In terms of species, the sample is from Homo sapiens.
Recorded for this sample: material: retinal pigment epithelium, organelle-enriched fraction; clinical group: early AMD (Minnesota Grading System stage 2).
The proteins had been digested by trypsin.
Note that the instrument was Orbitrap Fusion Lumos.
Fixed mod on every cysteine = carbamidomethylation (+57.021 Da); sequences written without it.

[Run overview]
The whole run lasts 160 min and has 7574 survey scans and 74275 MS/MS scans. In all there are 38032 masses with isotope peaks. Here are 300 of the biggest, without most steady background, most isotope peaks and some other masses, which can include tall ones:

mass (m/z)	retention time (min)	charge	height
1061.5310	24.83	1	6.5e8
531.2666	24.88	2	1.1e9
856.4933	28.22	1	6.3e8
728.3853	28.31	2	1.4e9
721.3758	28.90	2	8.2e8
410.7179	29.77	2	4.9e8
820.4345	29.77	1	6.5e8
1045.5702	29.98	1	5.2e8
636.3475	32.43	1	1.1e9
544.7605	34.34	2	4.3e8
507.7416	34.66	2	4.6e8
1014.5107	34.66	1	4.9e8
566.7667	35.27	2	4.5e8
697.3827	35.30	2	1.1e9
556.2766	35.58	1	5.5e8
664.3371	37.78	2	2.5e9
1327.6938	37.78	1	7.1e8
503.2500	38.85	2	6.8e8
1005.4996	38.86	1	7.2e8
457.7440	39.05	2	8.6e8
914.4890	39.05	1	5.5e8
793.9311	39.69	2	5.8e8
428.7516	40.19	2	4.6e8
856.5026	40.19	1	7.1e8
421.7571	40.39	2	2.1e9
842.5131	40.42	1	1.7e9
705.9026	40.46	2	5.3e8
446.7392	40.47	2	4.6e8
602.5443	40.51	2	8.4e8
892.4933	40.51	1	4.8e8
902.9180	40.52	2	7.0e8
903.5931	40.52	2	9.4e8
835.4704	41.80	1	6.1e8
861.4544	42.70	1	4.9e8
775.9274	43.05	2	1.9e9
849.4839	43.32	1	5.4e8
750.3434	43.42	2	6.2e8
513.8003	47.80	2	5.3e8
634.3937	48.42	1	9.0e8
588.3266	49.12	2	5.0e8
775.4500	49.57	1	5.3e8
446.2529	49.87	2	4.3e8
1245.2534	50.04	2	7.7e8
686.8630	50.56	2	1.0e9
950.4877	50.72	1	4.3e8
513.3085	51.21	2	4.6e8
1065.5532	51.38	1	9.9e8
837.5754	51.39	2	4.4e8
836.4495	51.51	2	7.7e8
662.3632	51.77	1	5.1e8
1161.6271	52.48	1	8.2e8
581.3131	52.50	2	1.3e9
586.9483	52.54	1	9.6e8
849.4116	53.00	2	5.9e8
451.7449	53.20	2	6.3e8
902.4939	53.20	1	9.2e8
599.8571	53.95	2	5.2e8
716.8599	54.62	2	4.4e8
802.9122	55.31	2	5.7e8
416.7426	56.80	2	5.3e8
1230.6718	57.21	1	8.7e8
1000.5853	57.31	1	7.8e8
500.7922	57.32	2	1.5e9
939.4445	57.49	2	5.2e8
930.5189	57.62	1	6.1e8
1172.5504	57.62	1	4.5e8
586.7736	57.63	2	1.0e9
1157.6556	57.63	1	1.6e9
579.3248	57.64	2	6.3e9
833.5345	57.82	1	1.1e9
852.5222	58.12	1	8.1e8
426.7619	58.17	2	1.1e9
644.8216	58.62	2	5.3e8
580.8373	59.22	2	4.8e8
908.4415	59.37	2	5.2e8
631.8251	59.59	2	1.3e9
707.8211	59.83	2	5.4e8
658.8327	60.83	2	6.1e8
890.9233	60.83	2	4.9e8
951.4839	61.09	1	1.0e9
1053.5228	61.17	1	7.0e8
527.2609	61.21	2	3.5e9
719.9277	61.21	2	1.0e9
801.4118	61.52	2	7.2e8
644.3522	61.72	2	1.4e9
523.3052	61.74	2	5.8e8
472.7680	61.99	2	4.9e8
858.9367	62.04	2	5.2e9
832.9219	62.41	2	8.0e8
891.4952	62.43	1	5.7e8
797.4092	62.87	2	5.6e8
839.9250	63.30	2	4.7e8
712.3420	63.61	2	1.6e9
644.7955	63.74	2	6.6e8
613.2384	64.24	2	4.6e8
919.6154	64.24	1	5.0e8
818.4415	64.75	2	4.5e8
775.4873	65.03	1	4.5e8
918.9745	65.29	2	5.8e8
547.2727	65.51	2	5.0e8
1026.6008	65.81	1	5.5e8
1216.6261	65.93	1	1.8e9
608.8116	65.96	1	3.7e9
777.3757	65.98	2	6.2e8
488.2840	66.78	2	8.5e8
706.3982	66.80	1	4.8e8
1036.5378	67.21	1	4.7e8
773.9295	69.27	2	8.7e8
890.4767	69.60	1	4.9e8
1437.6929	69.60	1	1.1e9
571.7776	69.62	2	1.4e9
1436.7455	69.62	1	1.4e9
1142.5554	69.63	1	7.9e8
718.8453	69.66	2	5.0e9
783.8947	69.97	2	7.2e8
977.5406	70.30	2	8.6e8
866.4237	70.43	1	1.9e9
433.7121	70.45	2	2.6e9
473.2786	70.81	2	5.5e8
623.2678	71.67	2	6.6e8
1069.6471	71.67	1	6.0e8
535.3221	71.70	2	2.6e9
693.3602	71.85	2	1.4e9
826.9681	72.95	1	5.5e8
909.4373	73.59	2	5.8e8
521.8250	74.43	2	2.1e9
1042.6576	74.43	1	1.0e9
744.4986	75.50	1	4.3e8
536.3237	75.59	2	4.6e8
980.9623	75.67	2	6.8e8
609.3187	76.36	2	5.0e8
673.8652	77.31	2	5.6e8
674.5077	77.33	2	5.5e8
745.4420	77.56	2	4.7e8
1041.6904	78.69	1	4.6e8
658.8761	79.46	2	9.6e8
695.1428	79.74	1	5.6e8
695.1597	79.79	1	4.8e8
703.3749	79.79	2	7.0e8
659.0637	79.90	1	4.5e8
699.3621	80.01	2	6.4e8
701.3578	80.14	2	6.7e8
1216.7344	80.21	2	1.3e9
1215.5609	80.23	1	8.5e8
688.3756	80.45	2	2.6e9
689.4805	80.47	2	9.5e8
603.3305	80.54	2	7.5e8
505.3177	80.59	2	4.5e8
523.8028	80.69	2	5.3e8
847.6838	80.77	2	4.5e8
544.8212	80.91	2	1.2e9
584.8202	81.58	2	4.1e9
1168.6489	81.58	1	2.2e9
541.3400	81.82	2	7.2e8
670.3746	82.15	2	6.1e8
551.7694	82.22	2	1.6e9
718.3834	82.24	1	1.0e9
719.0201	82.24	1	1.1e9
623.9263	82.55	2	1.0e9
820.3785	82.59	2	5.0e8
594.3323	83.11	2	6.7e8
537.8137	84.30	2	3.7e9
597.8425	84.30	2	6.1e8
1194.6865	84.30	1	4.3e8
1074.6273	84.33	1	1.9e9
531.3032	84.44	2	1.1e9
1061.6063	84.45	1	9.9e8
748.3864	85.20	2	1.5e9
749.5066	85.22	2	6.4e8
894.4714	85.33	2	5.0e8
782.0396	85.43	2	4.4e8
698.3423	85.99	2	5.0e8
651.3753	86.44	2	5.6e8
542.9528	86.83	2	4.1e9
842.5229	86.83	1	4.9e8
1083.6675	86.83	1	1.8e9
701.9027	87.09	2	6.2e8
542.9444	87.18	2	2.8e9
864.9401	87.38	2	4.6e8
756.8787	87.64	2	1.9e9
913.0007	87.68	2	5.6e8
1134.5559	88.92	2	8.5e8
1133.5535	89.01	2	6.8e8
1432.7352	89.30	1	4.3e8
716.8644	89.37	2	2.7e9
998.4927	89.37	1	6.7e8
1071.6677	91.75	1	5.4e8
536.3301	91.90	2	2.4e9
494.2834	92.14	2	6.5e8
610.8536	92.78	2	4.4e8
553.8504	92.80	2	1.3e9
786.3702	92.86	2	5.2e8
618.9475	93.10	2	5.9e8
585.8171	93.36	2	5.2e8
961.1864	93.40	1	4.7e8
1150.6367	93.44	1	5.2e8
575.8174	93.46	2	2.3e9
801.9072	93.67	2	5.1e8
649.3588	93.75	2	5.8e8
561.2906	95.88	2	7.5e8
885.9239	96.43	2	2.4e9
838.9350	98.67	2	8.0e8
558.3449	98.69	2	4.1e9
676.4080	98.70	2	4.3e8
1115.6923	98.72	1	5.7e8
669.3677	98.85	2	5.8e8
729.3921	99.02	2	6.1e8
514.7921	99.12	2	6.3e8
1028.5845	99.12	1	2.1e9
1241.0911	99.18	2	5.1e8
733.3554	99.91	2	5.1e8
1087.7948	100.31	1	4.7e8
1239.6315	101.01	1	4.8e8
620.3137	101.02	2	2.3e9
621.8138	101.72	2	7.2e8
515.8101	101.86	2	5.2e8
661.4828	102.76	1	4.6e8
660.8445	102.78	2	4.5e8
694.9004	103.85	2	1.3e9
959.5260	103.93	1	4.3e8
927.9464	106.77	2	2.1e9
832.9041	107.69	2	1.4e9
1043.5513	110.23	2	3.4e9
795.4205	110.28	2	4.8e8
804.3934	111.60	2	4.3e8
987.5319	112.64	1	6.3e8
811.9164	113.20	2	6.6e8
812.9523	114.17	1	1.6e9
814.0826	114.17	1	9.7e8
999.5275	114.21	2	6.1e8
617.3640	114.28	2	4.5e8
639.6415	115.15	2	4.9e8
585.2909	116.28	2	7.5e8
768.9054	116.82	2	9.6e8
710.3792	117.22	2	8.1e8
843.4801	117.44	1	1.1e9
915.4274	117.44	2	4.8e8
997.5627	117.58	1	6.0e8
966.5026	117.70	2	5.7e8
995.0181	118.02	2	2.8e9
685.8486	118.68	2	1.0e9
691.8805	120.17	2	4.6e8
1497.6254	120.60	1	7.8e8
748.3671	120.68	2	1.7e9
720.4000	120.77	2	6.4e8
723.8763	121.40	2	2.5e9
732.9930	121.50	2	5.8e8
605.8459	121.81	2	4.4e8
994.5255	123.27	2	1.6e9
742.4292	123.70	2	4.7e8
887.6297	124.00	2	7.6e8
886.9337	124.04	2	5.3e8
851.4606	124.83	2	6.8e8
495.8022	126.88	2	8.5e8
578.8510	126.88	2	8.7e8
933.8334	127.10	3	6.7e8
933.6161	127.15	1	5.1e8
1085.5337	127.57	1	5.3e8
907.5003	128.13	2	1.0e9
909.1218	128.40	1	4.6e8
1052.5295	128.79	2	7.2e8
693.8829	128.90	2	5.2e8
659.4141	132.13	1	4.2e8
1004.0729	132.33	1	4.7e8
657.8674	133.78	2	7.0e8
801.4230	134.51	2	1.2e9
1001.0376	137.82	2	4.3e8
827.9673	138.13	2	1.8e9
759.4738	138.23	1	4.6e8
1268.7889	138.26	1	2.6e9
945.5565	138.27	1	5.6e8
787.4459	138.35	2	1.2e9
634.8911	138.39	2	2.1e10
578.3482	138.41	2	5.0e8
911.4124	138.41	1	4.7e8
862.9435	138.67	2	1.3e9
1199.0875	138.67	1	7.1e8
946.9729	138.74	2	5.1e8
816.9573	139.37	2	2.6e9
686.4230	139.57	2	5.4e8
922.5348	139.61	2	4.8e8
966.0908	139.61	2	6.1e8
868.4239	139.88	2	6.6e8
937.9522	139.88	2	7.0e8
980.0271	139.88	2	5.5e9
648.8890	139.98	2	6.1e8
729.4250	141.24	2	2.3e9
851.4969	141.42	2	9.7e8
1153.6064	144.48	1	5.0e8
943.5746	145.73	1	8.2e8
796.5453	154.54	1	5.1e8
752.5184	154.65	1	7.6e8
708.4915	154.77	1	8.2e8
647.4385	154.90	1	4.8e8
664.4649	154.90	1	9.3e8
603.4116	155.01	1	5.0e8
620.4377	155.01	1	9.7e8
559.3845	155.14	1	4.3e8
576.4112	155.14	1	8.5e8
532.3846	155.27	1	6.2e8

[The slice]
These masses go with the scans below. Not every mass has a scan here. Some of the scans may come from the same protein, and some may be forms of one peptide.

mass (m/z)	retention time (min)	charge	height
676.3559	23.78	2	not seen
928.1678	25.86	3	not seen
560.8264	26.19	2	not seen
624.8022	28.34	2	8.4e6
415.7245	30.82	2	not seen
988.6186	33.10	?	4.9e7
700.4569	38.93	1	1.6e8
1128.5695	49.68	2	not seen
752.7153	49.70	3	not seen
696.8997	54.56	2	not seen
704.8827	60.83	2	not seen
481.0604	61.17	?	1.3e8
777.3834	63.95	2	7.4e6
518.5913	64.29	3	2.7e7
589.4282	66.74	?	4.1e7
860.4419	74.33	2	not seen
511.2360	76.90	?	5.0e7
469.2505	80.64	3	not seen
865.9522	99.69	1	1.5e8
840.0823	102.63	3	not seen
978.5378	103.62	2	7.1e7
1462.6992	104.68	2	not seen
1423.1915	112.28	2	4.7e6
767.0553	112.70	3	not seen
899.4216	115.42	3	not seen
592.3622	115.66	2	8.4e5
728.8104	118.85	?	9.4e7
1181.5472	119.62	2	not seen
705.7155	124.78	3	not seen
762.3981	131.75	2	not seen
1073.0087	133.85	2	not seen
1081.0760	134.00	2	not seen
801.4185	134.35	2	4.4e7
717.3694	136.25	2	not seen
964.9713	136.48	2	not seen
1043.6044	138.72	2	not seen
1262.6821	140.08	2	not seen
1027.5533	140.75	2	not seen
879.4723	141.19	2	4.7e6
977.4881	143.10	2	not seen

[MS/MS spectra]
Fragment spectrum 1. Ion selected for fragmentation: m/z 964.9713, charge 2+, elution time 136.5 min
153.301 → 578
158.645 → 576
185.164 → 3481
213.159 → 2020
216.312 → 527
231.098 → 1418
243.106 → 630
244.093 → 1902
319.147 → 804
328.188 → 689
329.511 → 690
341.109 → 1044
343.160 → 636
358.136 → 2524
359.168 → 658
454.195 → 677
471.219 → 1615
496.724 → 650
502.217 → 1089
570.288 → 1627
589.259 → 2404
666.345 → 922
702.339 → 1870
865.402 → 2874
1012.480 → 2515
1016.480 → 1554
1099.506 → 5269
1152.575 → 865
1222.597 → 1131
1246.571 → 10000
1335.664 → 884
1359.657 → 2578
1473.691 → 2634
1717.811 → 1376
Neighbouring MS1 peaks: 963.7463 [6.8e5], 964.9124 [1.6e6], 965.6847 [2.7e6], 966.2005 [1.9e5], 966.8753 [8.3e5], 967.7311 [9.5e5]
Interpretation: LVDQNIFSFYLSRDPD
Probability correct: 99%
Fragment ions:
- y_2, 231.098
- y_4, 502.217
- y_5, 589.259
- y_6, 702.339
- y_7, 865.402
- y_8, 1012.480
- y_9, 1099.506
- y_10, 1246.571
- y_11, 1359.657
- y_12, 1473.691
- b_2, 213.159
- b_3, 328.188
- b_5, 570.288
- b_6-NH3, 666.345
- a_2, 185.164
- internal QN, 243.106
- internal DQ, 244.093
- internal VDQ, 343.160
- internal DQN, 358.136
- internal SRD, 359.168
- internal DQNI, 471.219

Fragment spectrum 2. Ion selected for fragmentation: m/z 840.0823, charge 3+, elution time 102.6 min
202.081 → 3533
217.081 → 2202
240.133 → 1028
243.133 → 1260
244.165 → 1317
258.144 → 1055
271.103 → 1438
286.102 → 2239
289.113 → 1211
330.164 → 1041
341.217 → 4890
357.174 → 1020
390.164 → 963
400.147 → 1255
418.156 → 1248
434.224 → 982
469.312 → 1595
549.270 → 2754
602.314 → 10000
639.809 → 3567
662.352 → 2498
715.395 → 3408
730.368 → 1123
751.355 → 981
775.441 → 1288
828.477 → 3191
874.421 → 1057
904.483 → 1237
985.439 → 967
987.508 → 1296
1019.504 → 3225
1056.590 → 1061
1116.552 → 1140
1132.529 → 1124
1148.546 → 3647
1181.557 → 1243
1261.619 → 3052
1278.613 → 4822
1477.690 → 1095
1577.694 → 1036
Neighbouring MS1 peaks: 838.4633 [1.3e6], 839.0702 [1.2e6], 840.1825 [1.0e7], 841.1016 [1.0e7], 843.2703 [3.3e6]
Interpretation: AKPYEGS(fo)ILEADCDILIPAASEK
Probability correct: 30%
Other candidates: (fo)-AKPYEGSILEADCDILIPAASEK, probability 5%; other, probability 65%
Fragment ions, assuming the first:
- y_4, 434.224
- y_6, 602.314
- y_7, 715.395
- y_8, 828.477
- y_10, 1056.590
- b_8, 874.421
- b_9, 987.508
- b_10, 1116.552
- y_2-H2O, 258.144
- internal PAA, 240.133
- internal PYE, 390.164

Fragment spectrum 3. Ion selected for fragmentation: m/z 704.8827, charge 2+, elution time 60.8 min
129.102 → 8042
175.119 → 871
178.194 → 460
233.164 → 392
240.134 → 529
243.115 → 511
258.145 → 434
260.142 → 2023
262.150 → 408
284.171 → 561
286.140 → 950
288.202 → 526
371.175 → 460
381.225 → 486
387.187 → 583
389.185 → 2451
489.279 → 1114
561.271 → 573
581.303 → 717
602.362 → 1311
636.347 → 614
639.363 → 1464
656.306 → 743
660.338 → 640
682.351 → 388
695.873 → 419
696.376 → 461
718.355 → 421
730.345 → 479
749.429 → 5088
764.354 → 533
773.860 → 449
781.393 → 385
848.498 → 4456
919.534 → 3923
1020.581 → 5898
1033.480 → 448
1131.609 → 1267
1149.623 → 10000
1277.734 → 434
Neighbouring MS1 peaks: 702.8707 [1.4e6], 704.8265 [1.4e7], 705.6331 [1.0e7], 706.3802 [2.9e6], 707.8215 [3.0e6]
Interpretation: MKETAVFINISR
Probability correct: 99%
Fragment ions:
- y_1, 175.119
- y_2, 262.150
- y_4, 489.279
- y_5, 602.362
- y_6, 749.429
- y_7, 848.498
- y_8, 919.534
- y_9, 1020.581
- y_10, 1149.623
- y_11++, 639.363
- b_2, 260.142
- b_3, 389.185
- b_5, 561.271
- b_6, 660.338
- y_10-H2O, 1131.609
- b_2-NH3, 243.115
- b_3-H2O, 371.175
- prec-H2O++, 695.873
- prec-NH3++, 696.376
- internal KE-H2O, 240.134
- internal KE, 258.145

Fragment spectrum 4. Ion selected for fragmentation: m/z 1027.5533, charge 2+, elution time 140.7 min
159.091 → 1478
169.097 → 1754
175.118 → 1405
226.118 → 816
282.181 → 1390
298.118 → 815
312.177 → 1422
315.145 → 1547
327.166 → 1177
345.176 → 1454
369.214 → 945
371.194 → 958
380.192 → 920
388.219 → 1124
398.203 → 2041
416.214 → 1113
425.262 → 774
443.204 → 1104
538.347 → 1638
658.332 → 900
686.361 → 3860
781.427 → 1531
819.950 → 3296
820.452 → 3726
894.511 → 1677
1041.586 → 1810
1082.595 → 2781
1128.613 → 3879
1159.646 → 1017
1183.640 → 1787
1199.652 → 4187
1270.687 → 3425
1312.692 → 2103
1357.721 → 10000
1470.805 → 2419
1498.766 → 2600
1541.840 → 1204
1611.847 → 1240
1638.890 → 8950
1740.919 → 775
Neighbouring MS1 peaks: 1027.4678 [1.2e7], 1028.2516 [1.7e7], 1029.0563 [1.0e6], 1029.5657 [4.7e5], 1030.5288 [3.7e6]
Interpretation: SSLGAPAISAASFLQDLIHR
Probability correct: 99%
Fragment ions:
- y_1, 175.118
- y_2, 312.177
- y_3, 425.262
- y_4, 538.347
- y_6, 781.427
- y_7, 894.511
- y_8, 1041.586
- y_9, 1128.613
- y_10, 1199.652
- y_11, 1270.687
- y_12, 1357.721
- y_13, 1470.805
- y_14, 1541.840
- y_15, 1638.890
- y_15++, 819.950
- b_4, 345.176
- b_5, 416.214
- b_4-H2O, 327.166
- b_5-H2O, 398.203
- b_17-H2O, 1611.847
- a_5, 388.219
- internal AP, 169.097
- internal GAP, 226.118
- internal PAI, 282.181
- internal PAIS, 369.214
- y_15++ isotope, 820.452

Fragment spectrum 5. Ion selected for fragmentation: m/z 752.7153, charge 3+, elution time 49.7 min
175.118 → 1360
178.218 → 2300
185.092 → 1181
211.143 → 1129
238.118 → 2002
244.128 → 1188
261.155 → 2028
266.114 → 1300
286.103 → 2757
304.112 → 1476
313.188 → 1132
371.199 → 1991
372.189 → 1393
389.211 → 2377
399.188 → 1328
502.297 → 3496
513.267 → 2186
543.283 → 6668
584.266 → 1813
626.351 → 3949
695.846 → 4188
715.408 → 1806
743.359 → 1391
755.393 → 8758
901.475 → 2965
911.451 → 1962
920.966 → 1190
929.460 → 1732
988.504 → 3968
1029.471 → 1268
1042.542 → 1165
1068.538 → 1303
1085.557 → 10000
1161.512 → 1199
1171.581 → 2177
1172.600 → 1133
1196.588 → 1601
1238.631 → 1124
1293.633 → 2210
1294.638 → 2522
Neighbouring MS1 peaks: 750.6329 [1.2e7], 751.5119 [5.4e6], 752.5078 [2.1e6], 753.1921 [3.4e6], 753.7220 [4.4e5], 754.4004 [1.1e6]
Interpretation: ESSLPSKEALEPSGENVIQNK
Probability correct: 99%
Fragment ions:
- y_2, 261.155
- y_3, 389.211
- y_4, 502.297
- y_6, 715.408
- y_8, 901.475
- y_9, 988.504
- y_10, 1085.557
- y_10++, 543.283
- b_3, 304.112
- b_9, 929.460
- b_10, 1042.542
- b_11, 1171.581
- y_2-NH3, 244.128
- y_3-NH3, 372.189
- y_10-NH3, 1068.538
- y_11-H2O, 1196.588
- b_3-H2O, 286.103
- b_4-H2O, 399.188
- b_9-H2O, 911.451
- b_10-NH3++, 513.267
- internal PS, 185.092
- internal LP, 211.143
- internal PSK, 313.188
- internal PSGENV, 584.266
- internal PSKEAL, 626.351

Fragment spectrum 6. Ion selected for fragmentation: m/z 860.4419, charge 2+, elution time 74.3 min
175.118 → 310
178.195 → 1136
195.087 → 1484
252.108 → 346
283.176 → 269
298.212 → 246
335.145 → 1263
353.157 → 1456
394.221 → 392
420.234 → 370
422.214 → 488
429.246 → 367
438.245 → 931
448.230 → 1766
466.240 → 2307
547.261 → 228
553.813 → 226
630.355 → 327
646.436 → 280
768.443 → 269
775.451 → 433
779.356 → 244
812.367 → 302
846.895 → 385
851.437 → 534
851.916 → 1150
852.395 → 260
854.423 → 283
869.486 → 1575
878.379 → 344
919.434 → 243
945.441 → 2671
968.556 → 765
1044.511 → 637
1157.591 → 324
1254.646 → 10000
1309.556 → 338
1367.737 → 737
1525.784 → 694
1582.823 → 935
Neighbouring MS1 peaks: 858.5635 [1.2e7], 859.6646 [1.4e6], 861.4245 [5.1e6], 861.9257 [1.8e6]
Interpretation: HGGTIPIVPTAEFQD(-h2o)R
Probability correct: 85%
Other candidates: other, probability 15%
Fragment ions:
- y_1, 175.118
- y_4, 547.261
- y_8, 945.441
- y_9, 1044.511
- y_10, 1157.591
- y_11, 1254.646
- y_12, 1367.737
- y_14, 1525.784
- y_15, 1582.823
- b_2, 195.087
- b_3, 252.108
- b_4, 353.157
- b_5, 466.240
- b_8, 775.451
- b_4-H2O, 335.145
- b_5-H2O, 448.230
- a_5, 438.245
- prec-H2O++, 851.437

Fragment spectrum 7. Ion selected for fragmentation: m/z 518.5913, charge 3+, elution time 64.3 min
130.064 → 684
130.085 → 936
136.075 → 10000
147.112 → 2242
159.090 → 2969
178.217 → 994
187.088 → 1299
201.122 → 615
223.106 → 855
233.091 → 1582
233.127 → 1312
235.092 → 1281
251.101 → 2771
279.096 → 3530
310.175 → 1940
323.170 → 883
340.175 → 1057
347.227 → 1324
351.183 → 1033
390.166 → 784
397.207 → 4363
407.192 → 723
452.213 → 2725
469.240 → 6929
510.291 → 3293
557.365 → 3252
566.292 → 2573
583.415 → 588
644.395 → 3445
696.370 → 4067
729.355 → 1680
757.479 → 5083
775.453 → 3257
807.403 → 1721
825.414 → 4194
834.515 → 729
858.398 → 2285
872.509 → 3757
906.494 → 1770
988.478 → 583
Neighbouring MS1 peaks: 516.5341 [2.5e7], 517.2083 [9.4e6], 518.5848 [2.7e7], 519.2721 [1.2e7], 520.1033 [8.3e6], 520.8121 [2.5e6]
Interpretation: KPDQPYEWLSYK
Probability correct: 99%
Fragment ions:
- y_1, 147.112
- y_2, 310.175
- y_3, 397.207
- y_4, 510.291
- y_5, 696.370
- y_6, 825.414
- y_7, 988.478
- b_4, 469.240
- b_5, 566.292
- b_6, 729.355
- b_7, 858.398
- y_1-NH3, 130.085
- y_5-NH3++, 340.175
- y_6-H2O, 807.403
- b_3-H2O, 323.170
- b_4-NH3, 452.213
- internal LS, 201.122
- internal SY-CO, 223.106
- internal SY-H2O, 233.091
- internal SY, 251.101
- internal PYE, 390.166
- Y immonium, 136.075
- W immonium, 159.090

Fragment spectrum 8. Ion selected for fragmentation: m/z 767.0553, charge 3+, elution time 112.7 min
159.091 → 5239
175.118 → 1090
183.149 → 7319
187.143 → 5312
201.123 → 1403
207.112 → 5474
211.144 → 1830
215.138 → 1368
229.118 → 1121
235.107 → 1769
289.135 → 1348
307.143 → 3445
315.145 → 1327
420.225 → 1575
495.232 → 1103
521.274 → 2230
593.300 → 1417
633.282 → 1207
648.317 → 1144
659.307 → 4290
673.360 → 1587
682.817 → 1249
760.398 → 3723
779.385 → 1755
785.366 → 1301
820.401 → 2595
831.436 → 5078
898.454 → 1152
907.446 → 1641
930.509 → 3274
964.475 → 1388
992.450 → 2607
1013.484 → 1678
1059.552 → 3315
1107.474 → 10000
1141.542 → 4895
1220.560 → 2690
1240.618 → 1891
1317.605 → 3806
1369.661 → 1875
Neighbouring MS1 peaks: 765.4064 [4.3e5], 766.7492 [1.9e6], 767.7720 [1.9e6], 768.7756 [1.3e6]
Interpretation: AYWQVHLDQVEVAS(-h2o)GLTLCK
Probability correct: 50%
Other candidates: AYWQVHLDQVEVASGLT(-h2o)LCK, probability 20%; other, probability 30%
Fragment ions, assuming the first:
- y_2, 307.143
- y_3, 420.225
- y_4, 521.274
- y_7, 760.398
- y_8, 831.436
- y_9, 930.509
- y_10, 1059.552
- b_2, 235.107
- b_5, 648.317
- b_6, 785.366
- b_7, 898.454
- b_8, 1013.484
- b_9, 1141.542
- b_10, 1240.618
- b_11, 1369.661
- y_2-H2O, 289.135
- y_6-H2O, 673.360
- a_2, 207.112
- internal LT-CO, 187.143
- internal LD-CO, 201.123
- internal LT, 215.138
- internal LD, 229.118
- internal WQ, 315.145
- W immonium, 159.091

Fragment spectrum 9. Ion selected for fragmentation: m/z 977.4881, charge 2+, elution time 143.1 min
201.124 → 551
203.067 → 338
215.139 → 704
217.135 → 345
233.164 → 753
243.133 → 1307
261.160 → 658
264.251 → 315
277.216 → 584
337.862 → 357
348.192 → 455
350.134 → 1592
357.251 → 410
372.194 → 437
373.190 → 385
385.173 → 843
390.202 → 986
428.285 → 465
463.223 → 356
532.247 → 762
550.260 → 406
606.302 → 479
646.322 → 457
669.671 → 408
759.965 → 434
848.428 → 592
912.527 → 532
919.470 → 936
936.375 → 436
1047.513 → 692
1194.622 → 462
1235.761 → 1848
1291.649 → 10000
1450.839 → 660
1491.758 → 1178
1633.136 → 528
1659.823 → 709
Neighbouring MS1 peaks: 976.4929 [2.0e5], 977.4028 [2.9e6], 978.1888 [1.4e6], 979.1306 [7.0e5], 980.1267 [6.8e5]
Interpretation: SDFLSLPFQAIECSLAR
Probability correct: 99%
Fragment ions:
- y_5, 606.302
- y_7, 848.428
- y_8, 919.470
- y_9, 1047.513
- y_11, 1291.649
- y_11++, 646.322
- y_13, 1491.758
- b_2, 203.067
- b_3, 350.134
- b_4, 463.223
- b_5, 550.260
- b_5-H2O, 532.247
- internal LS, 201.124
- internal FL-CO, 233.164
- internal FL, 261.160
- internal FLS, 348.192
- internal PFQ, 373.190
Likely co-fragmented peptide: EIFLSQPILLELEAPLK (2+), giving b_2 243.133, y_3 357.251, b_3 390.202, y_4 428.285, y_11 1235.761

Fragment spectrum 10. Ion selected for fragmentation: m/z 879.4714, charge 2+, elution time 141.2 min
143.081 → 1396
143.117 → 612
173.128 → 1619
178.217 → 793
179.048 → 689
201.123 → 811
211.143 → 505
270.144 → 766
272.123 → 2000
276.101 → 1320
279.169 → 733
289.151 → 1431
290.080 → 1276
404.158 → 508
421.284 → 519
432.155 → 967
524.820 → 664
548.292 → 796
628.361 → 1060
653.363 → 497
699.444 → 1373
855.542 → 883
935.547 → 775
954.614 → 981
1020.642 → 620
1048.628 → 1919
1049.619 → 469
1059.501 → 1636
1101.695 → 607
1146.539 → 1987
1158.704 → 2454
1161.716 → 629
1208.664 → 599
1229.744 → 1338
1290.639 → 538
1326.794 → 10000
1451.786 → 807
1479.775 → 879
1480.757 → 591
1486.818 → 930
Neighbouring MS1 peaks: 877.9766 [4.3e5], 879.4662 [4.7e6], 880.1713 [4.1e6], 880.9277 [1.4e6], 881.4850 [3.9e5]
Interpretation: AAECPAGFVRPPLIIF
Probability correct: 99%
Fragment ions:
- y_2, 279.169
- y_6, 699.444
- y_7, 855.542
- y_8, 954.614
- y_10, 1158.704
- y_11, 1229.744
- y_12, 1326.794
- y_13, 1486.818
- b_2, 143.081
- b_3, 272.123
- b_4, 432.155
- b_10, 1059.501
- b_14, 1479.775
- a_4, 404.158
- a_14, 1451.786
- internal PL, 211.143
- internal EC, 290.080
- internal PPLI, 421.284

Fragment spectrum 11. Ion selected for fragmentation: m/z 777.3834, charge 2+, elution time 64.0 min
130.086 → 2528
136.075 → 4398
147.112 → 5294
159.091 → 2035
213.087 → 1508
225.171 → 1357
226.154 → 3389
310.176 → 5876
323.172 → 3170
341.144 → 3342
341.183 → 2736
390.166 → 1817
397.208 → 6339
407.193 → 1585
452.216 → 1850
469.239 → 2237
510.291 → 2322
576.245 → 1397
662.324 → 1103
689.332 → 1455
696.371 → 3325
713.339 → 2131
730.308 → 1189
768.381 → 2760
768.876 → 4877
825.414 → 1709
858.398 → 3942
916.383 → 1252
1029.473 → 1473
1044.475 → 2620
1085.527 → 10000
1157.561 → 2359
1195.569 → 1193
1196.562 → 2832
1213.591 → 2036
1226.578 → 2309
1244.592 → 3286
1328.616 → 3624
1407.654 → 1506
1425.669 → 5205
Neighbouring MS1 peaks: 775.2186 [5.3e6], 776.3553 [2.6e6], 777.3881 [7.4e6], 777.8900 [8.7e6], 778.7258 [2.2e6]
The same neutral mass as scan 7, in a different charge state and at about the same time. Shared peaks include scan 7's b_4, b_7, y_1, y_2, y_3, y_4, y_5 and y_6.
Interpretation: KPDQPYEWLSYK
Probability correct: 99%
Fragment ions:
- y_1, 147.112
- y_2, 310.176
- y_3, 397.208
- y_4, 510.291
- y_5, 696.371
- y_6, 825.414
- y_8, 1085.527
- y_9, 1213.591
- y_10, 1328.616
- y_11, 1425.669
- y_11++, 713.339
- b_2, 226.154
- b_3, 341.183
- b_4, 469.239
- b_7, 858.398
- b_8, 1044.475
- b_9, 1157.561
- b_10, 1244.592
- b_11, 1407.654
- y_1-NH3, 130.086
- y_9-H2O, 1195.569
- y_9-NH3, 1196.562
- b_3-H2O, 323.172
- b_4-NH3, 452.216
- b_10-H2O, 1226.578
- prec-H2O++, 768.381
- prec-NH3++, 768.876
- internal PD, 213.087
- internal PDQ, 341.144
- internal PYE, 390.166
- internal PYEW, 576.245
- internal PYEWL, 689.332
- internal PDQPYE, 730.308
- Y immonium, 136.075
- W immonium, 159.091

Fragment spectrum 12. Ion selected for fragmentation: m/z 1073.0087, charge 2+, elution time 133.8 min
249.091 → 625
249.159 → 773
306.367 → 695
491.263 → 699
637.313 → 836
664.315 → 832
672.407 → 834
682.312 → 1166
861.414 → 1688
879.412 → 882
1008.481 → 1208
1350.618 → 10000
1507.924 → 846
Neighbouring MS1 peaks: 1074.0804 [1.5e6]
Interpretation: IYFGSNIPNMFVD(-h2o)SSCALK
Probability correct: 25%
Other candidates: IYFGSNIPNMFVDS(-h2o)SCALK, probability 5%; IYFGSNIPNMFVDSS(-h2o)CALK, probability 5%; other, probability 65%
Fragment ions, assuming the first:
- y_4, 491.263
- y_8, 861.414
- y_9, 1008.481
- y_12, 1350.618
- b_6, 682.312
- b_6-H2O, 664.315
- a_2, 249.159

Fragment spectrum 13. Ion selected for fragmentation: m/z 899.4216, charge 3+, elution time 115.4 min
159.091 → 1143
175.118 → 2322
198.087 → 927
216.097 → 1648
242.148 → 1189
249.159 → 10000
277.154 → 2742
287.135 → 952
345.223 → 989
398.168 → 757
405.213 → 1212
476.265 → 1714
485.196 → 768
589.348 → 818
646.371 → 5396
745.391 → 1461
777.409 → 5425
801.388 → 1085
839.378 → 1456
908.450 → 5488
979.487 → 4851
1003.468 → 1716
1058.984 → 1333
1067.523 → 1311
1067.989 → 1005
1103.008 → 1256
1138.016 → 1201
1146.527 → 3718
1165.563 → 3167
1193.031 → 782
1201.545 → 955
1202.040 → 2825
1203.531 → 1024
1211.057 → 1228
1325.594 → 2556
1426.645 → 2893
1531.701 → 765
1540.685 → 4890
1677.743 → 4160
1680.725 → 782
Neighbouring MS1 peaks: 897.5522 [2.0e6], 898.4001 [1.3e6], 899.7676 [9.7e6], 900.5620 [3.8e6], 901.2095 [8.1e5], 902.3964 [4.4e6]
Interpretation: YLQSAQSQIHNTCWAMMGLMAVR
Probability correct: 99%
Fragment ions:
- y_1, 175.118
- y_3, 345.223
- y_4, 476.265
- y_5, 589.348
- y_6, 646.371
- y_7, 777.409
- y_8, 908.450
- y_9, 979.487
- y_10, 1165.563
- y_11, 1325.594
- y_12, 1426.645
- y_13, 1540.685
- y_14, 1677.743
- y_14++, 839.378
- y_17++, 1003.468
- y_19++, 1103.008
- y_20++, 1146.527
- b_2, 277.154
- b_3, 405.213
- b_13, 1531.701
- y_18-NH3++, 1058.984
- y_20-NH3++, 1138.016
- y_21-H2O++, 1201.545
- y_21-NH3++, 1202.040
- b_21-NH3++, 1203.531
- a_2, 249.159
- internal QS-H2O, 198.087
- internal QS, 216.097
- internal LQ, 242.148
- internal QSA, 287.135
- W immonium, 159.091

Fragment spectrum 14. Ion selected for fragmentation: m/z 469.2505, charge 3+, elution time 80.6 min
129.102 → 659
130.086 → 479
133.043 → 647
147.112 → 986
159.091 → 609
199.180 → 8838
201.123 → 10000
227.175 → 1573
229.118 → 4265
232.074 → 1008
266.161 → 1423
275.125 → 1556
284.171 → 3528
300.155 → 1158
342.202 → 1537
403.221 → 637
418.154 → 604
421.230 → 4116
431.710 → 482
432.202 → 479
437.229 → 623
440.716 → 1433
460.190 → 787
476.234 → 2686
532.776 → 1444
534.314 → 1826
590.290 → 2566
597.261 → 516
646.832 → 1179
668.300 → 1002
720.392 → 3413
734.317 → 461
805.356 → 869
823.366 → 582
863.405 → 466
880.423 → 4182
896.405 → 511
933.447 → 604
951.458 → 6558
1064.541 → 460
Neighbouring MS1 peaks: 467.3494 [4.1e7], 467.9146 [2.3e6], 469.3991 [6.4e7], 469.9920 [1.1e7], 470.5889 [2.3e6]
Interpretation: LLDIACWIHHK
Probability correct: 99%
Fragment ions:
- y_1, 147.112
- y_2, 284.171
- y_3, 421.230
- y_4, 534.314
- y_5, 720.392
- y_6, 880.423
- y_6++, 440.716
- y_7, 951.458
- y_7++, 476.234
- y_8, 1064.541
- y_8++, 532.776
- y_9++, 590.290
- y_10++, 646.832
- b_2, 227.175
- b_3, 342.202
- y_1-H2O, 129.102
- y_1-NH3, 130.086
- y_2-H2O, 266.161
- y_3-H2O, 403.221
- y_6-NH3, 863.405
- y_6-NH3++, 432.202
- a_2, 199.180
- internal LD-CO, 201.123
- internal LD, 229.118
- internal AC, 232.074
- internal HH, 275.125
- internal DIA, 300.155
- internal ACW, 418.154
- internal WIH, 437.229
- internal CWIH, 597.261
- C(cam) immonium, 133.043
- W immonium, 159.091

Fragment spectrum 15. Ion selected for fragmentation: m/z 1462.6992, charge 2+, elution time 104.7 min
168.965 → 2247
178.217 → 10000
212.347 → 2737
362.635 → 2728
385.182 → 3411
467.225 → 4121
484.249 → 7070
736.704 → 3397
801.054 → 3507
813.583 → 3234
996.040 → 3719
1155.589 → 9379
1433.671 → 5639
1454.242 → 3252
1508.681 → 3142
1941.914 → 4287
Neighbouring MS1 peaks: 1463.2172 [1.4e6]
Interpretation: NGVNVISGPIFDYDYDGLHDTEDKIK
Probability correct: 60%
Other candidates: other, probability 40%
Fragment ions:
- y_10, 1155.589
- y_12, 1433.671
- b_4, 385.182
- b_5, 484.249
- b_5-NH3, 467.225

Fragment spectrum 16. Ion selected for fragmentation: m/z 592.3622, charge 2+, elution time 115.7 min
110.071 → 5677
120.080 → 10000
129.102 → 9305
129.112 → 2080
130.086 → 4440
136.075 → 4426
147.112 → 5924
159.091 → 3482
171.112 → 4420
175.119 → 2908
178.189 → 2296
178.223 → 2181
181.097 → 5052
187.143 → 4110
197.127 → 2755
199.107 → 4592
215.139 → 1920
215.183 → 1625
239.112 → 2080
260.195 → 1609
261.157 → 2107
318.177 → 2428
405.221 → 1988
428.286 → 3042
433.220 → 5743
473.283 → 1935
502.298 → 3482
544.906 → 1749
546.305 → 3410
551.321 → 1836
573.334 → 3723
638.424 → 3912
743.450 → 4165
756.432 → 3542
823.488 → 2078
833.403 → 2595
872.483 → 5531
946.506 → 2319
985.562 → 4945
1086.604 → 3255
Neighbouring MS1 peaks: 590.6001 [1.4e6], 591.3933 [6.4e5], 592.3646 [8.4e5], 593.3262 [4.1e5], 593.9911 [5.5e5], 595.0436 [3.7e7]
Interpretation: (pyro)-QLAHLPLPALK
Probability correct: 99%
Fragment ions:
- y_1, 147.112
- y_2, 260.195
- y_4, 428.286
- y_6, 638.424
- b_4, 433.220
- b_5, 546.305
- b_7, 756.432
- y_1-H2O, 129.102
- y_1-NH3, 130.086
- a_2, 197.127
- a_4, 405.221
- H immonium, 110.071

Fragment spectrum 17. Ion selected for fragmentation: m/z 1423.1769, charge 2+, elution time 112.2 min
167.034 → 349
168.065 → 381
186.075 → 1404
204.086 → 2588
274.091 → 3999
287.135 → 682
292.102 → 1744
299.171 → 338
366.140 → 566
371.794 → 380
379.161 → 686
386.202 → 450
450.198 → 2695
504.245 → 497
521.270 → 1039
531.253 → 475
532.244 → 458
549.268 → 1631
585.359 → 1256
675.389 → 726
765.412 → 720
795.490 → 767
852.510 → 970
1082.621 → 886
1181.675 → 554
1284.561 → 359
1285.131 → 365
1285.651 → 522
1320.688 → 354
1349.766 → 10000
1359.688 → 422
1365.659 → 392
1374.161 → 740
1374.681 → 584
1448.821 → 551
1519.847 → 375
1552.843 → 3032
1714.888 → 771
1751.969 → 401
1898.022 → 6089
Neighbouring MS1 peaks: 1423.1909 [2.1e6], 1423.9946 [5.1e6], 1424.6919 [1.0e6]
Interpretation: YSQAVPAVTEGPIPEVLK with O-linked sugar of composition HexNAc1Hex1NeuAc2 (+947.323 Da) (unlocalised)
Probability correct: 90%
Fragment ions:
- y_5, 585.359
- y_7, 795.490
- y_8, 852.510
- y_10, 1082.621
- y_11, 1181.675
- y_13, 1349.766
- y_13++, 675.389
- y_14, 1448.821
- y_15, 1519.847
- b_3, 379.161
- b_4, 450.198
- b_5, 549.268
- b_5-H2O, 531.253
- b_5-NH3, 532.244
- a_5, 521.270
- HexNAc-2H2O, 168.065
- HexNAc-H2O, 186.075
- HexNAc, 204.086
- NeuAc-H2O, 274.091
- NeuAc, 292.102
- HexHexNAc, 366.140
- Y0, 1898.022
- internal SQA, 287.135
- internal QAV, 299.171
- internal SQAV, 386.202

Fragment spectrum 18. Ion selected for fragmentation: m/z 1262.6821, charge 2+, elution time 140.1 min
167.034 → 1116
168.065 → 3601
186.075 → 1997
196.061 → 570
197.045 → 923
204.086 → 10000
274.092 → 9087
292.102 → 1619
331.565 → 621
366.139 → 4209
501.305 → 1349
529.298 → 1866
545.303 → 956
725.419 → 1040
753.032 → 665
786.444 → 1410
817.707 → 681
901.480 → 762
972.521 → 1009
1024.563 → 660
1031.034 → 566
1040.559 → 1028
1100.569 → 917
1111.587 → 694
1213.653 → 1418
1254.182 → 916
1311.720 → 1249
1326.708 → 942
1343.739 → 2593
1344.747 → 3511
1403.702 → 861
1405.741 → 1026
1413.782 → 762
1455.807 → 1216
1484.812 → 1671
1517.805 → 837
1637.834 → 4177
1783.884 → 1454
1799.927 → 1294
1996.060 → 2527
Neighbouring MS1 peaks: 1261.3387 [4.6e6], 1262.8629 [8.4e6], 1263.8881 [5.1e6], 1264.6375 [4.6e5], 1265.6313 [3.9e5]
Interpretation: KASELPVSEVASILQADLQNGLNK
Probability correct: 90%
Fragment ions:
- y_5, 545.303
- y_7, 786.444
- y_8, 901.480
- y_9, 972.521
- y_10, 1100.569
- y_11, 1213.653
- y_13, 1413.782
- y_14, 1484.812
- y_17, 1799.927
- y_19, 1996.060
- b_5, 529.298
- b_7, 725.419
- b_10, 1040.559
- b_11, 1111.587
- b_13, 1311.720
- a_5, 501.305
- prec-NH3++, 1254.182

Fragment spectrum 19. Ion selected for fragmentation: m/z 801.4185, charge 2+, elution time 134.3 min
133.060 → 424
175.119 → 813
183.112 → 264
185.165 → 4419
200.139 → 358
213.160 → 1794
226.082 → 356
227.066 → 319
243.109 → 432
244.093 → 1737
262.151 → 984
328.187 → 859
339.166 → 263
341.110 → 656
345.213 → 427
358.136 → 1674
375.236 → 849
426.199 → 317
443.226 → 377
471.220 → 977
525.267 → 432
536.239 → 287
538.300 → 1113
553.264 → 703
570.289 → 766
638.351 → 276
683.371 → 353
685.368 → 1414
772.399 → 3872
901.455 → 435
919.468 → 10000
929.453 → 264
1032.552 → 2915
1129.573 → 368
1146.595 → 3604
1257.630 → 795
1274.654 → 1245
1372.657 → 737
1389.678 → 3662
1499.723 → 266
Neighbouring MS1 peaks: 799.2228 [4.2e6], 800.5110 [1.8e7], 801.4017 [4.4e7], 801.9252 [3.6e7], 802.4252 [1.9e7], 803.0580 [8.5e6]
Against scan 1, the neutral mass is about 327.11 Da lighter. Recurring here: scan 1's b_2, b_3 and b_5. Shifted by that mass: scan 1's y_5 to 262.151 (y_2 here), y_6 to 375.236 (y_3 here), y_7 to 538.300 (y_4 here), y_8 to 685.368 (y_5 here), y_9 to 772.399 (y_6 here).
Interpretation: LVDQNIFSFYLSR
Probability correct: 99%
Fragment ions:
- y_1, 175.119
- y_2, 262.151
- y_3, 375.236
- y_4, 538.300
- y_5, 685.368
- y_6, 772.399
- y_7, 919.468
- y_8, 1032.552
- y_9, 1146.595
- y_10, 1274.654
- y_11, 1389.678
- b_2, 213.160
- b_3, 328.187
- b_5, 570.289
- b_6, 683.371
- y_7-H2O, 901.455
- y_9-NH3, 1129.573
- y_10-NH3, 1257.630
- y_11-NH3, 1372.657
- b_5-NH3, 553.264
- a_2, 185.165
- internal QN, 243.109
- internal DQ, 244.093
- internal DQN, 358.136
- internal DQNI, 471.220

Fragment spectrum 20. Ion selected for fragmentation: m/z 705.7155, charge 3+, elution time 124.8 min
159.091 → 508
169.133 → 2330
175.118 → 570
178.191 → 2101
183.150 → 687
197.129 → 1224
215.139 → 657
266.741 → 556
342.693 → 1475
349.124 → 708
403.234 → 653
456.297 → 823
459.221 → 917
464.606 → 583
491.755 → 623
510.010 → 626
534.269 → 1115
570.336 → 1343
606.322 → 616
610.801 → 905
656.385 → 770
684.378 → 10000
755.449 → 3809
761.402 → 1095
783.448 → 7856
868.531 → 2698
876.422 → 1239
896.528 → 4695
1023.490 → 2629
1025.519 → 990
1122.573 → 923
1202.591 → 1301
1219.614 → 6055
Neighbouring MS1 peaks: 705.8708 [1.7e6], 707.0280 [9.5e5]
Interpretation: RISVNNVLPVFDNLMQQK
Probability correct: 99%
Fragment ions:
- y_3, 403.234
- y_4, 534.269
- y_6, 761.402
- y_7, 876.422
- y_8, 1023.490
- y_9, 1122.573
- y_10, 1219.614
- b_4, 456.297
- b_5, 570.336
- b_6, 684.378
- b_6++, 342.693
- b_7, 783.448
- b_8, 896.528
- y_10-NH3, 1202.591
- a_6, 656.385
- a_7, 755.449
- a_8, 868.531
- internal PV-CO, 169.133
- internal PV, 197.129
- internal PVFD, 459.221

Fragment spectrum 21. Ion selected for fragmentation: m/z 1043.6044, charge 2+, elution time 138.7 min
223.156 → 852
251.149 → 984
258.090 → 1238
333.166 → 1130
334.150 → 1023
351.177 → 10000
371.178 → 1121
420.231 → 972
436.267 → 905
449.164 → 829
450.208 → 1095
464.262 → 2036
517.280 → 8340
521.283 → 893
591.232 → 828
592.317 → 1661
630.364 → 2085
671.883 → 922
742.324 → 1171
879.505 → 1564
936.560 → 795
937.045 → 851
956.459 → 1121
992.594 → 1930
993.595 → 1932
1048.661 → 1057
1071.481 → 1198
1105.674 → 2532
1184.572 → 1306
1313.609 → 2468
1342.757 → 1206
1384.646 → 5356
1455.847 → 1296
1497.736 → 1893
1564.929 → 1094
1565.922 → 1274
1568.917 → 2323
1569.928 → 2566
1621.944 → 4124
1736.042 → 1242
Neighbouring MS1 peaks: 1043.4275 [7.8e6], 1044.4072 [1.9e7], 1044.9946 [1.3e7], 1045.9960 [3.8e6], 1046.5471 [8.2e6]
Interpretation: VNHIGPFLLTHLLLPCLK selected as M+1
Probability correct: 99%
Fragment ions:
- y_3, 420.231
- y_4, 517.280
- y_5, 630.364
- y_8, 993.595
- y_13, 1564.929
- y_14, 1621.944
- y_16++, 936.560
- b_3, 351.177
- b_4, 464.262
- b_5, 521.283
- b_12, 1342.757
- b_12++, 671.883
- b_13, 1455.847
- b_14, 1568.917
- b_3-H2O, 333.166
- b_3-NH3, 334.150
- a_4, 436.267
- internal HI-CO, 223.156
- internal HI, 251.149
- internal PC, 258.090
- internal LPC, 371.178
- y_13 isotope, 1565.922
- b_14 isotope, 1569.928

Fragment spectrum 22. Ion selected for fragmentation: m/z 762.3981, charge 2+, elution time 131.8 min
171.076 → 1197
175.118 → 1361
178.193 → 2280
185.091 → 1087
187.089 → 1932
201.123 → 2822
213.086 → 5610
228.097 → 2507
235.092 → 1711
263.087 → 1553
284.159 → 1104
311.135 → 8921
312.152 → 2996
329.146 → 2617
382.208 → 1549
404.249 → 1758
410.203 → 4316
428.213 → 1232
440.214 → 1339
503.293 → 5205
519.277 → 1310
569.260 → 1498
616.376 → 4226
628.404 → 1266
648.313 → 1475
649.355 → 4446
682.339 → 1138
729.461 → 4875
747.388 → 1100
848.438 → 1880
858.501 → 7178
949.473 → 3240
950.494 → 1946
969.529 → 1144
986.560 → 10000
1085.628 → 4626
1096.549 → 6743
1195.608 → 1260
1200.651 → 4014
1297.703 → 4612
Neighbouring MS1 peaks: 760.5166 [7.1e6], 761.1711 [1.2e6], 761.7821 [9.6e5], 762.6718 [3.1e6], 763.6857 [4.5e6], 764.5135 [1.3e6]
Interpretation: no reliable match

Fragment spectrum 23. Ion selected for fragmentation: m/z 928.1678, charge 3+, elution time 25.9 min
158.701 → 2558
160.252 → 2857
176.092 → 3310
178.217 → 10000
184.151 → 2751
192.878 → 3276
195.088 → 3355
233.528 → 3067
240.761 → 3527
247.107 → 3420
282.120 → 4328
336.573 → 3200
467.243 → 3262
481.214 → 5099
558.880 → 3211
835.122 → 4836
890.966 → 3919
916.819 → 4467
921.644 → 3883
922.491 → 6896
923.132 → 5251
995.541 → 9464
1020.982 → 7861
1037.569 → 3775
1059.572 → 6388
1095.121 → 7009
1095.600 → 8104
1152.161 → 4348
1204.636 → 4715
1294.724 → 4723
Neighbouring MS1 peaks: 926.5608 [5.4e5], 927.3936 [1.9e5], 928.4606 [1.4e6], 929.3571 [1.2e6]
Interpretation: GHSAQIAKPIRPGQHPAASPTHPSAIR
Probability correct: 90%
Fragment ions:
- y_12, 1204.636
- y_19++, 995.541
- y_20++, 1059.572
- y_21++, 1095.121
- y_25++, 1294.724
- b_2, 195.088
- b_3, 282.120
- b_5, 481.214
- prec-NH3+++, 922.491

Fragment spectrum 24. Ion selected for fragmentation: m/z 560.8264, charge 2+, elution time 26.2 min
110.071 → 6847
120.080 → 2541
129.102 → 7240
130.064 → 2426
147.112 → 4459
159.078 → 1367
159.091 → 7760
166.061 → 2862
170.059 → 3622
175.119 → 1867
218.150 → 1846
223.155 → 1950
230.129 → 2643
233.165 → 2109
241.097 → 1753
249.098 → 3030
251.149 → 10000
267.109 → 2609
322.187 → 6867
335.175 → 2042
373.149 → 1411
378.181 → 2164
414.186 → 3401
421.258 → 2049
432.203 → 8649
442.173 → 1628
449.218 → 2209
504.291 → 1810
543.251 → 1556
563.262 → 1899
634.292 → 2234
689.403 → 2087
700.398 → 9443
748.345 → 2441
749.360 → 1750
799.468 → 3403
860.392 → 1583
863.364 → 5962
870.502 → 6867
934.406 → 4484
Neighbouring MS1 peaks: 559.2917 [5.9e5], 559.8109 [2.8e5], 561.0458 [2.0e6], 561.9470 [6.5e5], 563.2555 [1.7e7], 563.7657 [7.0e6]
Interpretation: LHAVPAANTVK
Probability correct: 99%
Fragment ions:
- y_1, 147.112
- y_7, 700.398
- y_8, 799.468
- y_9, 870.502
- y_10++, 504.291
- b_2, 251.149
- b_3, 322.187
- b_4, 421.258
- y_1-H2O, 129.102
- a_2, 223.155
- H immonium, 110.071

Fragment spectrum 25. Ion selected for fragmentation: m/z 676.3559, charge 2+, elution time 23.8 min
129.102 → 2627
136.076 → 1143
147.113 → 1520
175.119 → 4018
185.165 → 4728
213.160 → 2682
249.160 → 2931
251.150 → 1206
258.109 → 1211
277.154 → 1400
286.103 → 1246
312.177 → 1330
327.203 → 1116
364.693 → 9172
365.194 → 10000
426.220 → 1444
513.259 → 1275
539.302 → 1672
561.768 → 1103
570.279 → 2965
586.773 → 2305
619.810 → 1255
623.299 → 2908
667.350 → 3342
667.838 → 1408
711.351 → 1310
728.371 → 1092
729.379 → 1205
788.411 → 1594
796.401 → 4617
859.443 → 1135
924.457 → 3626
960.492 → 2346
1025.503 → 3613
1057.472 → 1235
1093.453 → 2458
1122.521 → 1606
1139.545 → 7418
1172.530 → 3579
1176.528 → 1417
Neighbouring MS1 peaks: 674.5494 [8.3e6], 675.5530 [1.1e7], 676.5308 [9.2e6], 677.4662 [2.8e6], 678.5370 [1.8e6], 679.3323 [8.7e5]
Interpretation: IVNTQEQLNHR
Probability correct: 99%
Fragment ions:
- y_1, 175.119
- y_2, 312.177
- y_3, 426.220
- y_4, 539.302
- y_6, 796.401
- y_7, 924.457
- y_8, 1025.503
- y_8++, 513.259
- y_9, 1139.545
- y_9++, 570.279
- y_10++, 619.810
- b_2, 213.160
- b_3, 327.203
- y_9-NH3, 1122.521
- y_9-NH3++, 561.768
- a_2, 185.165
- prec-H2O++, 667.350
- prec-NH3++, 667.838
- internal QE, 258.109
- internal LNH, 365.194

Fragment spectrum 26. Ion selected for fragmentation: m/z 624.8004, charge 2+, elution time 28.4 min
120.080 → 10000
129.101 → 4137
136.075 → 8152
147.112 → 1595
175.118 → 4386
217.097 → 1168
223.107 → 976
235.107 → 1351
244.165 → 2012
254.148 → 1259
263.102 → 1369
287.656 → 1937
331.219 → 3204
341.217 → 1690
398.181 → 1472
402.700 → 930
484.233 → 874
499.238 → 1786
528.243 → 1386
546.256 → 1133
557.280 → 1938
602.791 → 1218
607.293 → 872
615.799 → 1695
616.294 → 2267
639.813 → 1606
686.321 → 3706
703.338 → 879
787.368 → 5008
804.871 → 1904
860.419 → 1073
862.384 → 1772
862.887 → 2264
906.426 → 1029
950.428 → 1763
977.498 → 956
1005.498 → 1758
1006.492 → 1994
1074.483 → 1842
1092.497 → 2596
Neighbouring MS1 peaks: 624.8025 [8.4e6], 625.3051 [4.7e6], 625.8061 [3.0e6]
Interpretation: (pyro)-QGIYTENERR
Probability correct: 99%
Fragment ions:
- y_1, 175.118
- y_2, 331.219
- y_5, 703.338
- y_6++, 402.700
- y_7++, 484.233
- b_5, 546.256
- b_9, 1074.483
- y_4-NH3, 557.280
- y_5-NH3, 686.321
- y_6-NH3, 787.368
- y_7-NH3, 950.428
- b_5-H2O, 528.243
- a_3, 254.148
- prec-H2O++, 615.799
- prec-NH3++, 616.294
- Y immonium, 136.075

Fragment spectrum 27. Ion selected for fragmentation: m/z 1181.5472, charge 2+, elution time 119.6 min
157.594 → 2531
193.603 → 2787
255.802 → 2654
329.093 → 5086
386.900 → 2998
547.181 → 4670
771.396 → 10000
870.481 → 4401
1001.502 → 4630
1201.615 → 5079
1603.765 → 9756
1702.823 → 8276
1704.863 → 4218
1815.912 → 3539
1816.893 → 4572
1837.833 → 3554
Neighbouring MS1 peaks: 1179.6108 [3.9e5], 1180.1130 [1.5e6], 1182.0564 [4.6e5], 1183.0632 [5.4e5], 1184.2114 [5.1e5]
Interpretation: EGCEAIVDTGT(fo)SLMVGPVDEVR
Probability correct: 20%
Other candidates: EGCEAIVDT(fo)GTSLMVGPVDEVR, probability 15%; other, probability 65%
Fragment ions, assuming the first:
- y_7, 771.396
- y_9, 1001.502
- y_11, 1201.615
- y_15, 1603.765
- y_16, 1702.823
- y_17, 1815.912
- b_5, 547.181
- b_3-H2O, 329.093

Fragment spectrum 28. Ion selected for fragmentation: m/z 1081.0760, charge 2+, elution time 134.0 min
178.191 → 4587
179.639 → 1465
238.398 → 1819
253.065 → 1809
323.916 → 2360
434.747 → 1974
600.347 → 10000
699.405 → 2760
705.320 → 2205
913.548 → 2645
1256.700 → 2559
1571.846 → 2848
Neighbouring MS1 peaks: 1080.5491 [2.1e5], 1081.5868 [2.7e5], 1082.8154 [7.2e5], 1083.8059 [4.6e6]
Interpretation: LSNYLTNVDDITLVPGTLGR
Probability correct: 60%
Other candidates: other, probability 40%
Fragment ions:
- y_6, 600.347
- y_7, 699.405
- y_9, 913.548
- y_12, 1256.700

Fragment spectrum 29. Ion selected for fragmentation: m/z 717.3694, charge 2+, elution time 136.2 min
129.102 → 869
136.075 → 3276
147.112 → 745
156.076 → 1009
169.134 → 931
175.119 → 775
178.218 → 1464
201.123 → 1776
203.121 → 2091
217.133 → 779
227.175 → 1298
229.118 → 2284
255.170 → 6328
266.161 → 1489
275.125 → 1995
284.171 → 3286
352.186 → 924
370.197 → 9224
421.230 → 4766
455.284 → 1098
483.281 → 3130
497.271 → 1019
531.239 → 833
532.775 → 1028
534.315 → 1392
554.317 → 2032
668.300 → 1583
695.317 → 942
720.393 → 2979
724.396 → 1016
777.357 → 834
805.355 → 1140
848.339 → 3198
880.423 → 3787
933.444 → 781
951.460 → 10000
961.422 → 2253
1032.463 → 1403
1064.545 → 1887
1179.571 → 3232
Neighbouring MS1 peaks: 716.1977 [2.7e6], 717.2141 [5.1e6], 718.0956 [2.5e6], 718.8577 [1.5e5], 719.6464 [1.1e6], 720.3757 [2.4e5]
Compared with scan 14, the neutral mass is about 27.99 Da heavier. The peaks in common include that scan's y_2, y_3, y_4, y_5, y_6, y_7, y_8 and y_8++. Shifted by that mass: that scan's b_2 to 255.170, b_3 to 370.197.
Interpretation: (fo)-LLDIACWIHHK
Probability correct: 90%
Fragment ions:
- y_1, 147.112
- y_2, 284.171
- y_3, 421.230
- y_4, 534.315
- y_5, 720.393
- y_6, 880.423
- y_7, 951.460
- y_8, 1064.545
- y_8++, 532.775
- y_9, 1179.571
- b_2, 255.170
- b_3, 370.197
- b_4, 483.281
- b_5, 554.317
- y_1-H2O, 129.102
- y_2-H2O, 266.161
- b_3-H2O, 352.186
- a_2, 227.175
- a_4, 455.284
- internal LD-CO, 201.123
- internal LD, 229.118
- internal HH, 275.125
- internal IACW, 531.239

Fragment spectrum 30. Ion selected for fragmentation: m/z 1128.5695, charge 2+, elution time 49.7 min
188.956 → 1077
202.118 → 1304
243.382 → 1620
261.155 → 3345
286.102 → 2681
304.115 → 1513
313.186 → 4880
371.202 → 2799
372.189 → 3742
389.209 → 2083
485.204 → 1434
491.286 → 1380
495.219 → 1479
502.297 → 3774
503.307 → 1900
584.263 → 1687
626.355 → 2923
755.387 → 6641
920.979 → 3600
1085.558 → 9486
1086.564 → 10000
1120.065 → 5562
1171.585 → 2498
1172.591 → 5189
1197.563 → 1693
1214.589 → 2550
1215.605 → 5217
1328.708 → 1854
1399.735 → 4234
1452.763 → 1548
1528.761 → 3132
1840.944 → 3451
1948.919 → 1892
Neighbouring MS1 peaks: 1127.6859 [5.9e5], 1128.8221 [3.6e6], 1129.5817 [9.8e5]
The same neutral mass as scan 5, in a different charge state and at about the same time. Shared peaks include scan 5's b_3, b_11, y_2, y_3, y_4 and y_10.
Interpretation: ESSLPSKEALEPSGENVIQNK
Probability correct: 90%
Fragment ions:
- y_2, 261.155
- y_3, 389.209
- y_4, 502.297
- y_10, 1085.558
- y_11, 1214.589
- b_3, 304.115
- b_11, 1171.585
- y_3-H2O, 371.202
- y_3-NH3, 372.189
- y_11-NH3, 1197.563
- y_14-H2O++, 755.387
- b_3-H2O, 286.102
- prec-NH3++, 1120.065
- internal PSK, 313.186
- internal PSGENV, 584.263
- y_10 isotope, 1086.564

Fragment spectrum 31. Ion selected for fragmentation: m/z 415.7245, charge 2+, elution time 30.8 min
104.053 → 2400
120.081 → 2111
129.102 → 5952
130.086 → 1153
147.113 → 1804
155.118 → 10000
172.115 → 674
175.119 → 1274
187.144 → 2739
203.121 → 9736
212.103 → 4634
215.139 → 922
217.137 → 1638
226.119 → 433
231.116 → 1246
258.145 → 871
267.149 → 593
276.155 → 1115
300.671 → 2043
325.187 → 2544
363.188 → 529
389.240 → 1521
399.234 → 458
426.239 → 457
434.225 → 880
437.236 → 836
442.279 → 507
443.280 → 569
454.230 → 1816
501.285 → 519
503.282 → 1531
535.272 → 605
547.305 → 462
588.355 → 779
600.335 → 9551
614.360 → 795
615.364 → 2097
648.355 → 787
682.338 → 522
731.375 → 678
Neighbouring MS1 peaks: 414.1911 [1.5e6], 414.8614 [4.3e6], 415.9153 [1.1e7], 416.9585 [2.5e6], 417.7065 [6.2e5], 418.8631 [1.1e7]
Interpretation: VMPNIEK
Probability correct: 99%
Fragment ions:
- y_1, 147.113
- y_2, 276.155
- y_3, 389.240
- y_4, 503.282
- y_5, 600.335
- y_5++, 300.671
- y_6, 731.375
- b_2, 231.116
- y_1-H2O, 129.102
- y_1-NH3, 130.086
- y_2-H2O, 258.145
- a_2, 203.121
- internal PN, 212.103
- internal PNI, 325.187
- internal PNIE, 454.230
- M immonium, 104.053
Likely co-fragmented peptide: MIKPQTLASEK (3+), giving y_3 363.188, y_4 434.225, y_5 547.305, y_6 648.355

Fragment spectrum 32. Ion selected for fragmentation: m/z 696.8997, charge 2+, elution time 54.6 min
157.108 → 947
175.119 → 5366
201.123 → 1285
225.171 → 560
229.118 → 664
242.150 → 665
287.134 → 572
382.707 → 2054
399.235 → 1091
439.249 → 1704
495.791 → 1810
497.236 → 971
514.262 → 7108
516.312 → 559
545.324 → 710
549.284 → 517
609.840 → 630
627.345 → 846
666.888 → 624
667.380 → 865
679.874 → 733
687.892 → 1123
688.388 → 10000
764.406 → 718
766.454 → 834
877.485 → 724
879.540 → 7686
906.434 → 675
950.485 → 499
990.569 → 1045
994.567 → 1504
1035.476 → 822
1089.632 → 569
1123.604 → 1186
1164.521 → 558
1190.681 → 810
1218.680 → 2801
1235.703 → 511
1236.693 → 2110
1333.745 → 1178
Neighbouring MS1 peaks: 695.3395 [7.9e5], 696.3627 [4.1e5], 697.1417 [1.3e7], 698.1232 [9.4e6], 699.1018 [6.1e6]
Interpretation: RIEDIHLLVER
Probability correct: 99%
Fragment ions:
- y_1, 175.119
- y_4, 516.312
- y_6, 766.454
- y_7, 879.540
- y_8, 994.567
- y_9, 1123.604
- y_10, 1236.693
- b_3, 399.235
- b_4, 514.262
- b_5, 627.345
- b_6, 764.406
- b_6++, 382.707
- b_7, 877.485
- b_7++, 439.249
- b_8, 990.569
- b_8++, 495.791
- b_9, 1089.632
- b_9++, 545.324
- b_10, 1218.680
- b_10++, 609.840
- y_1-H2O, 157.108
- y_2-NH3, 287.134
- b_4-NH3, 497.236
- a_10, 1190.681
- prec-H2O++, 687.892
- prec-NH3++, 688.388
- internal DI-CO, 201.123
- internal DI, 229.118

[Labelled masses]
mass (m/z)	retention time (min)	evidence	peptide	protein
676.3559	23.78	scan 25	IVNTQEQLNHR	SPTBN2
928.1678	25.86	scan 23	GHSAQIAKPIRPGQHPAASPTHPSAIR	KIF5B
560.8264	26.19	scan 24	LHAVPAANTVK	FGFR2
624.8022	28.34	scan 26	(pyro)-QGIYTENERR	GPR143
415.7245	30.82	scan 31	VMPNIEK	ENPP2
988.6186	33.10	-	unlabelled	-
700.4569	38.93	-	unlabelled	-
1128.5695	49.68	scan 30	ESSLPSKEALEPSGENVIQNK	ERLIN1
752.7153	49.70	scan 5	ESSLPSKEALEPSGENVIQNK	ERLIN1
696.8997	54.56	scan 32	RIEDIHLLVER	ENPP2
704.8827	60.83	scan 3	MKETAVFINISR	GRHPR
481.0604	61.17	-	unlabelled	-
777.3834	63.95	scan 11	KPDQPYEWLSYK	ACSL1
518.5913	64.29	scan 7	KPDQPYEWLSYK	ACSL1
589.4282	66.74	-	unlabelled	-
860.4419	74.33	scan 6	HGGTIPIVPTAEFQD(-h2o)R	GLUD1
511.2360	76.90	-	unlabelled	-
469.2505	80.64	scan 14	LLDIACWIHHK	CTSD
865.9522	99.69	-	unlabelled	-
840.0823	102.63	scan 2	AKPYEGS(fo)ILEADCDILIPAASEK (only a guess)	GLUD1, if the peptide is right
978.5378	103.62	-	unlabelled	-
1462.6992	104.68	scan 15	NGVNVISGPIFDYDYDGLHDTEDKIK (uncertain)	ENPP2, if the peptide is right
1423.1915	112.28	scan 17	YSQAVPAVTEGPIPEVLK with O-linked sugar of composition HexNAc1Hex1NeuAc2 (+947.323 Da) (unlocalised)	CTSD
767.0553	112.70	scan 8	AYWQVHLDQVEVAS(-h2o)GLTLCK (only a guess)	CTSD, if the peptide is right
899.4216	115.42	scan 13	YLQSAQSQIHNTCWAMMGLMAVR	LSS
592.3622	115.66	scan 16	(pyro)-QLAHLPLPALK	PLCH1
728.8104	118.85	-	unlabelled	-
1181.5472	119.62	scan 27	EGCEAIVDTGT(fo)SLMVGPVDEVR (only a guess)	CTSD, if the peptide is right
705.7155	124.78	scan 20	RISVNNVLPVFDNLMQQK	CTSD
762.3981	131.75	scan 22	unlabelled	-
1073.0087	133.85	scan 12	IYFGSNIPNMFVD(-h2o)SSCALK (only a guess)	ERLIN1, if the peptide is right
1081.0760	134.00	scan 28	LSNYLTNVDDITLVPGTLGR (uncertain)	ENPP2, if the peptide is right
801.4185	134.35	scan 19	LVDQNIFSFYLSR	CTSD
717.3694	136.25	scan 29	(fo)-LLDIACWIHHK	CTSD
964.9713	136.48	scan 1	LVDQNIFSFYLSRDPD	CTSD
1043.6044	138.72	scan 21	VNHIGPFLLTHLLLPCLK selected as M+1	DHRS13
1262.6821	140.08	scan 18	KASELPVSEVASILQADLQNGLNK	ATP2C1
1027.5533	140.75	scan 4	SSLGAPAISAASFLQDLIHR	SLC39A14
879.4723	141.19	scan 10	AAECPAGFVRPPLIIF	ENPP2
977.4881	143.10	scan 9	SDFLSLPFQAIECSLAR	TDRKH

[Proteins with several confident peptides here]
- Scans 1, 14, 17, 19, 20 and 29: 5 peptides of Cathepsin D (CTSD, P07339). These scans cover residues 55-72, 112-122 and 205-238 of its 412 residues. Scans 8 and 27 may belong here too.
- Scans 10, 31 and 32: 3 peptides of Autotaxin (ENPP2, Q13822). These scans cover residues 154-169, 185-191 and 440-450 of its 863 residues. Scans 15 and 28 may belong here too.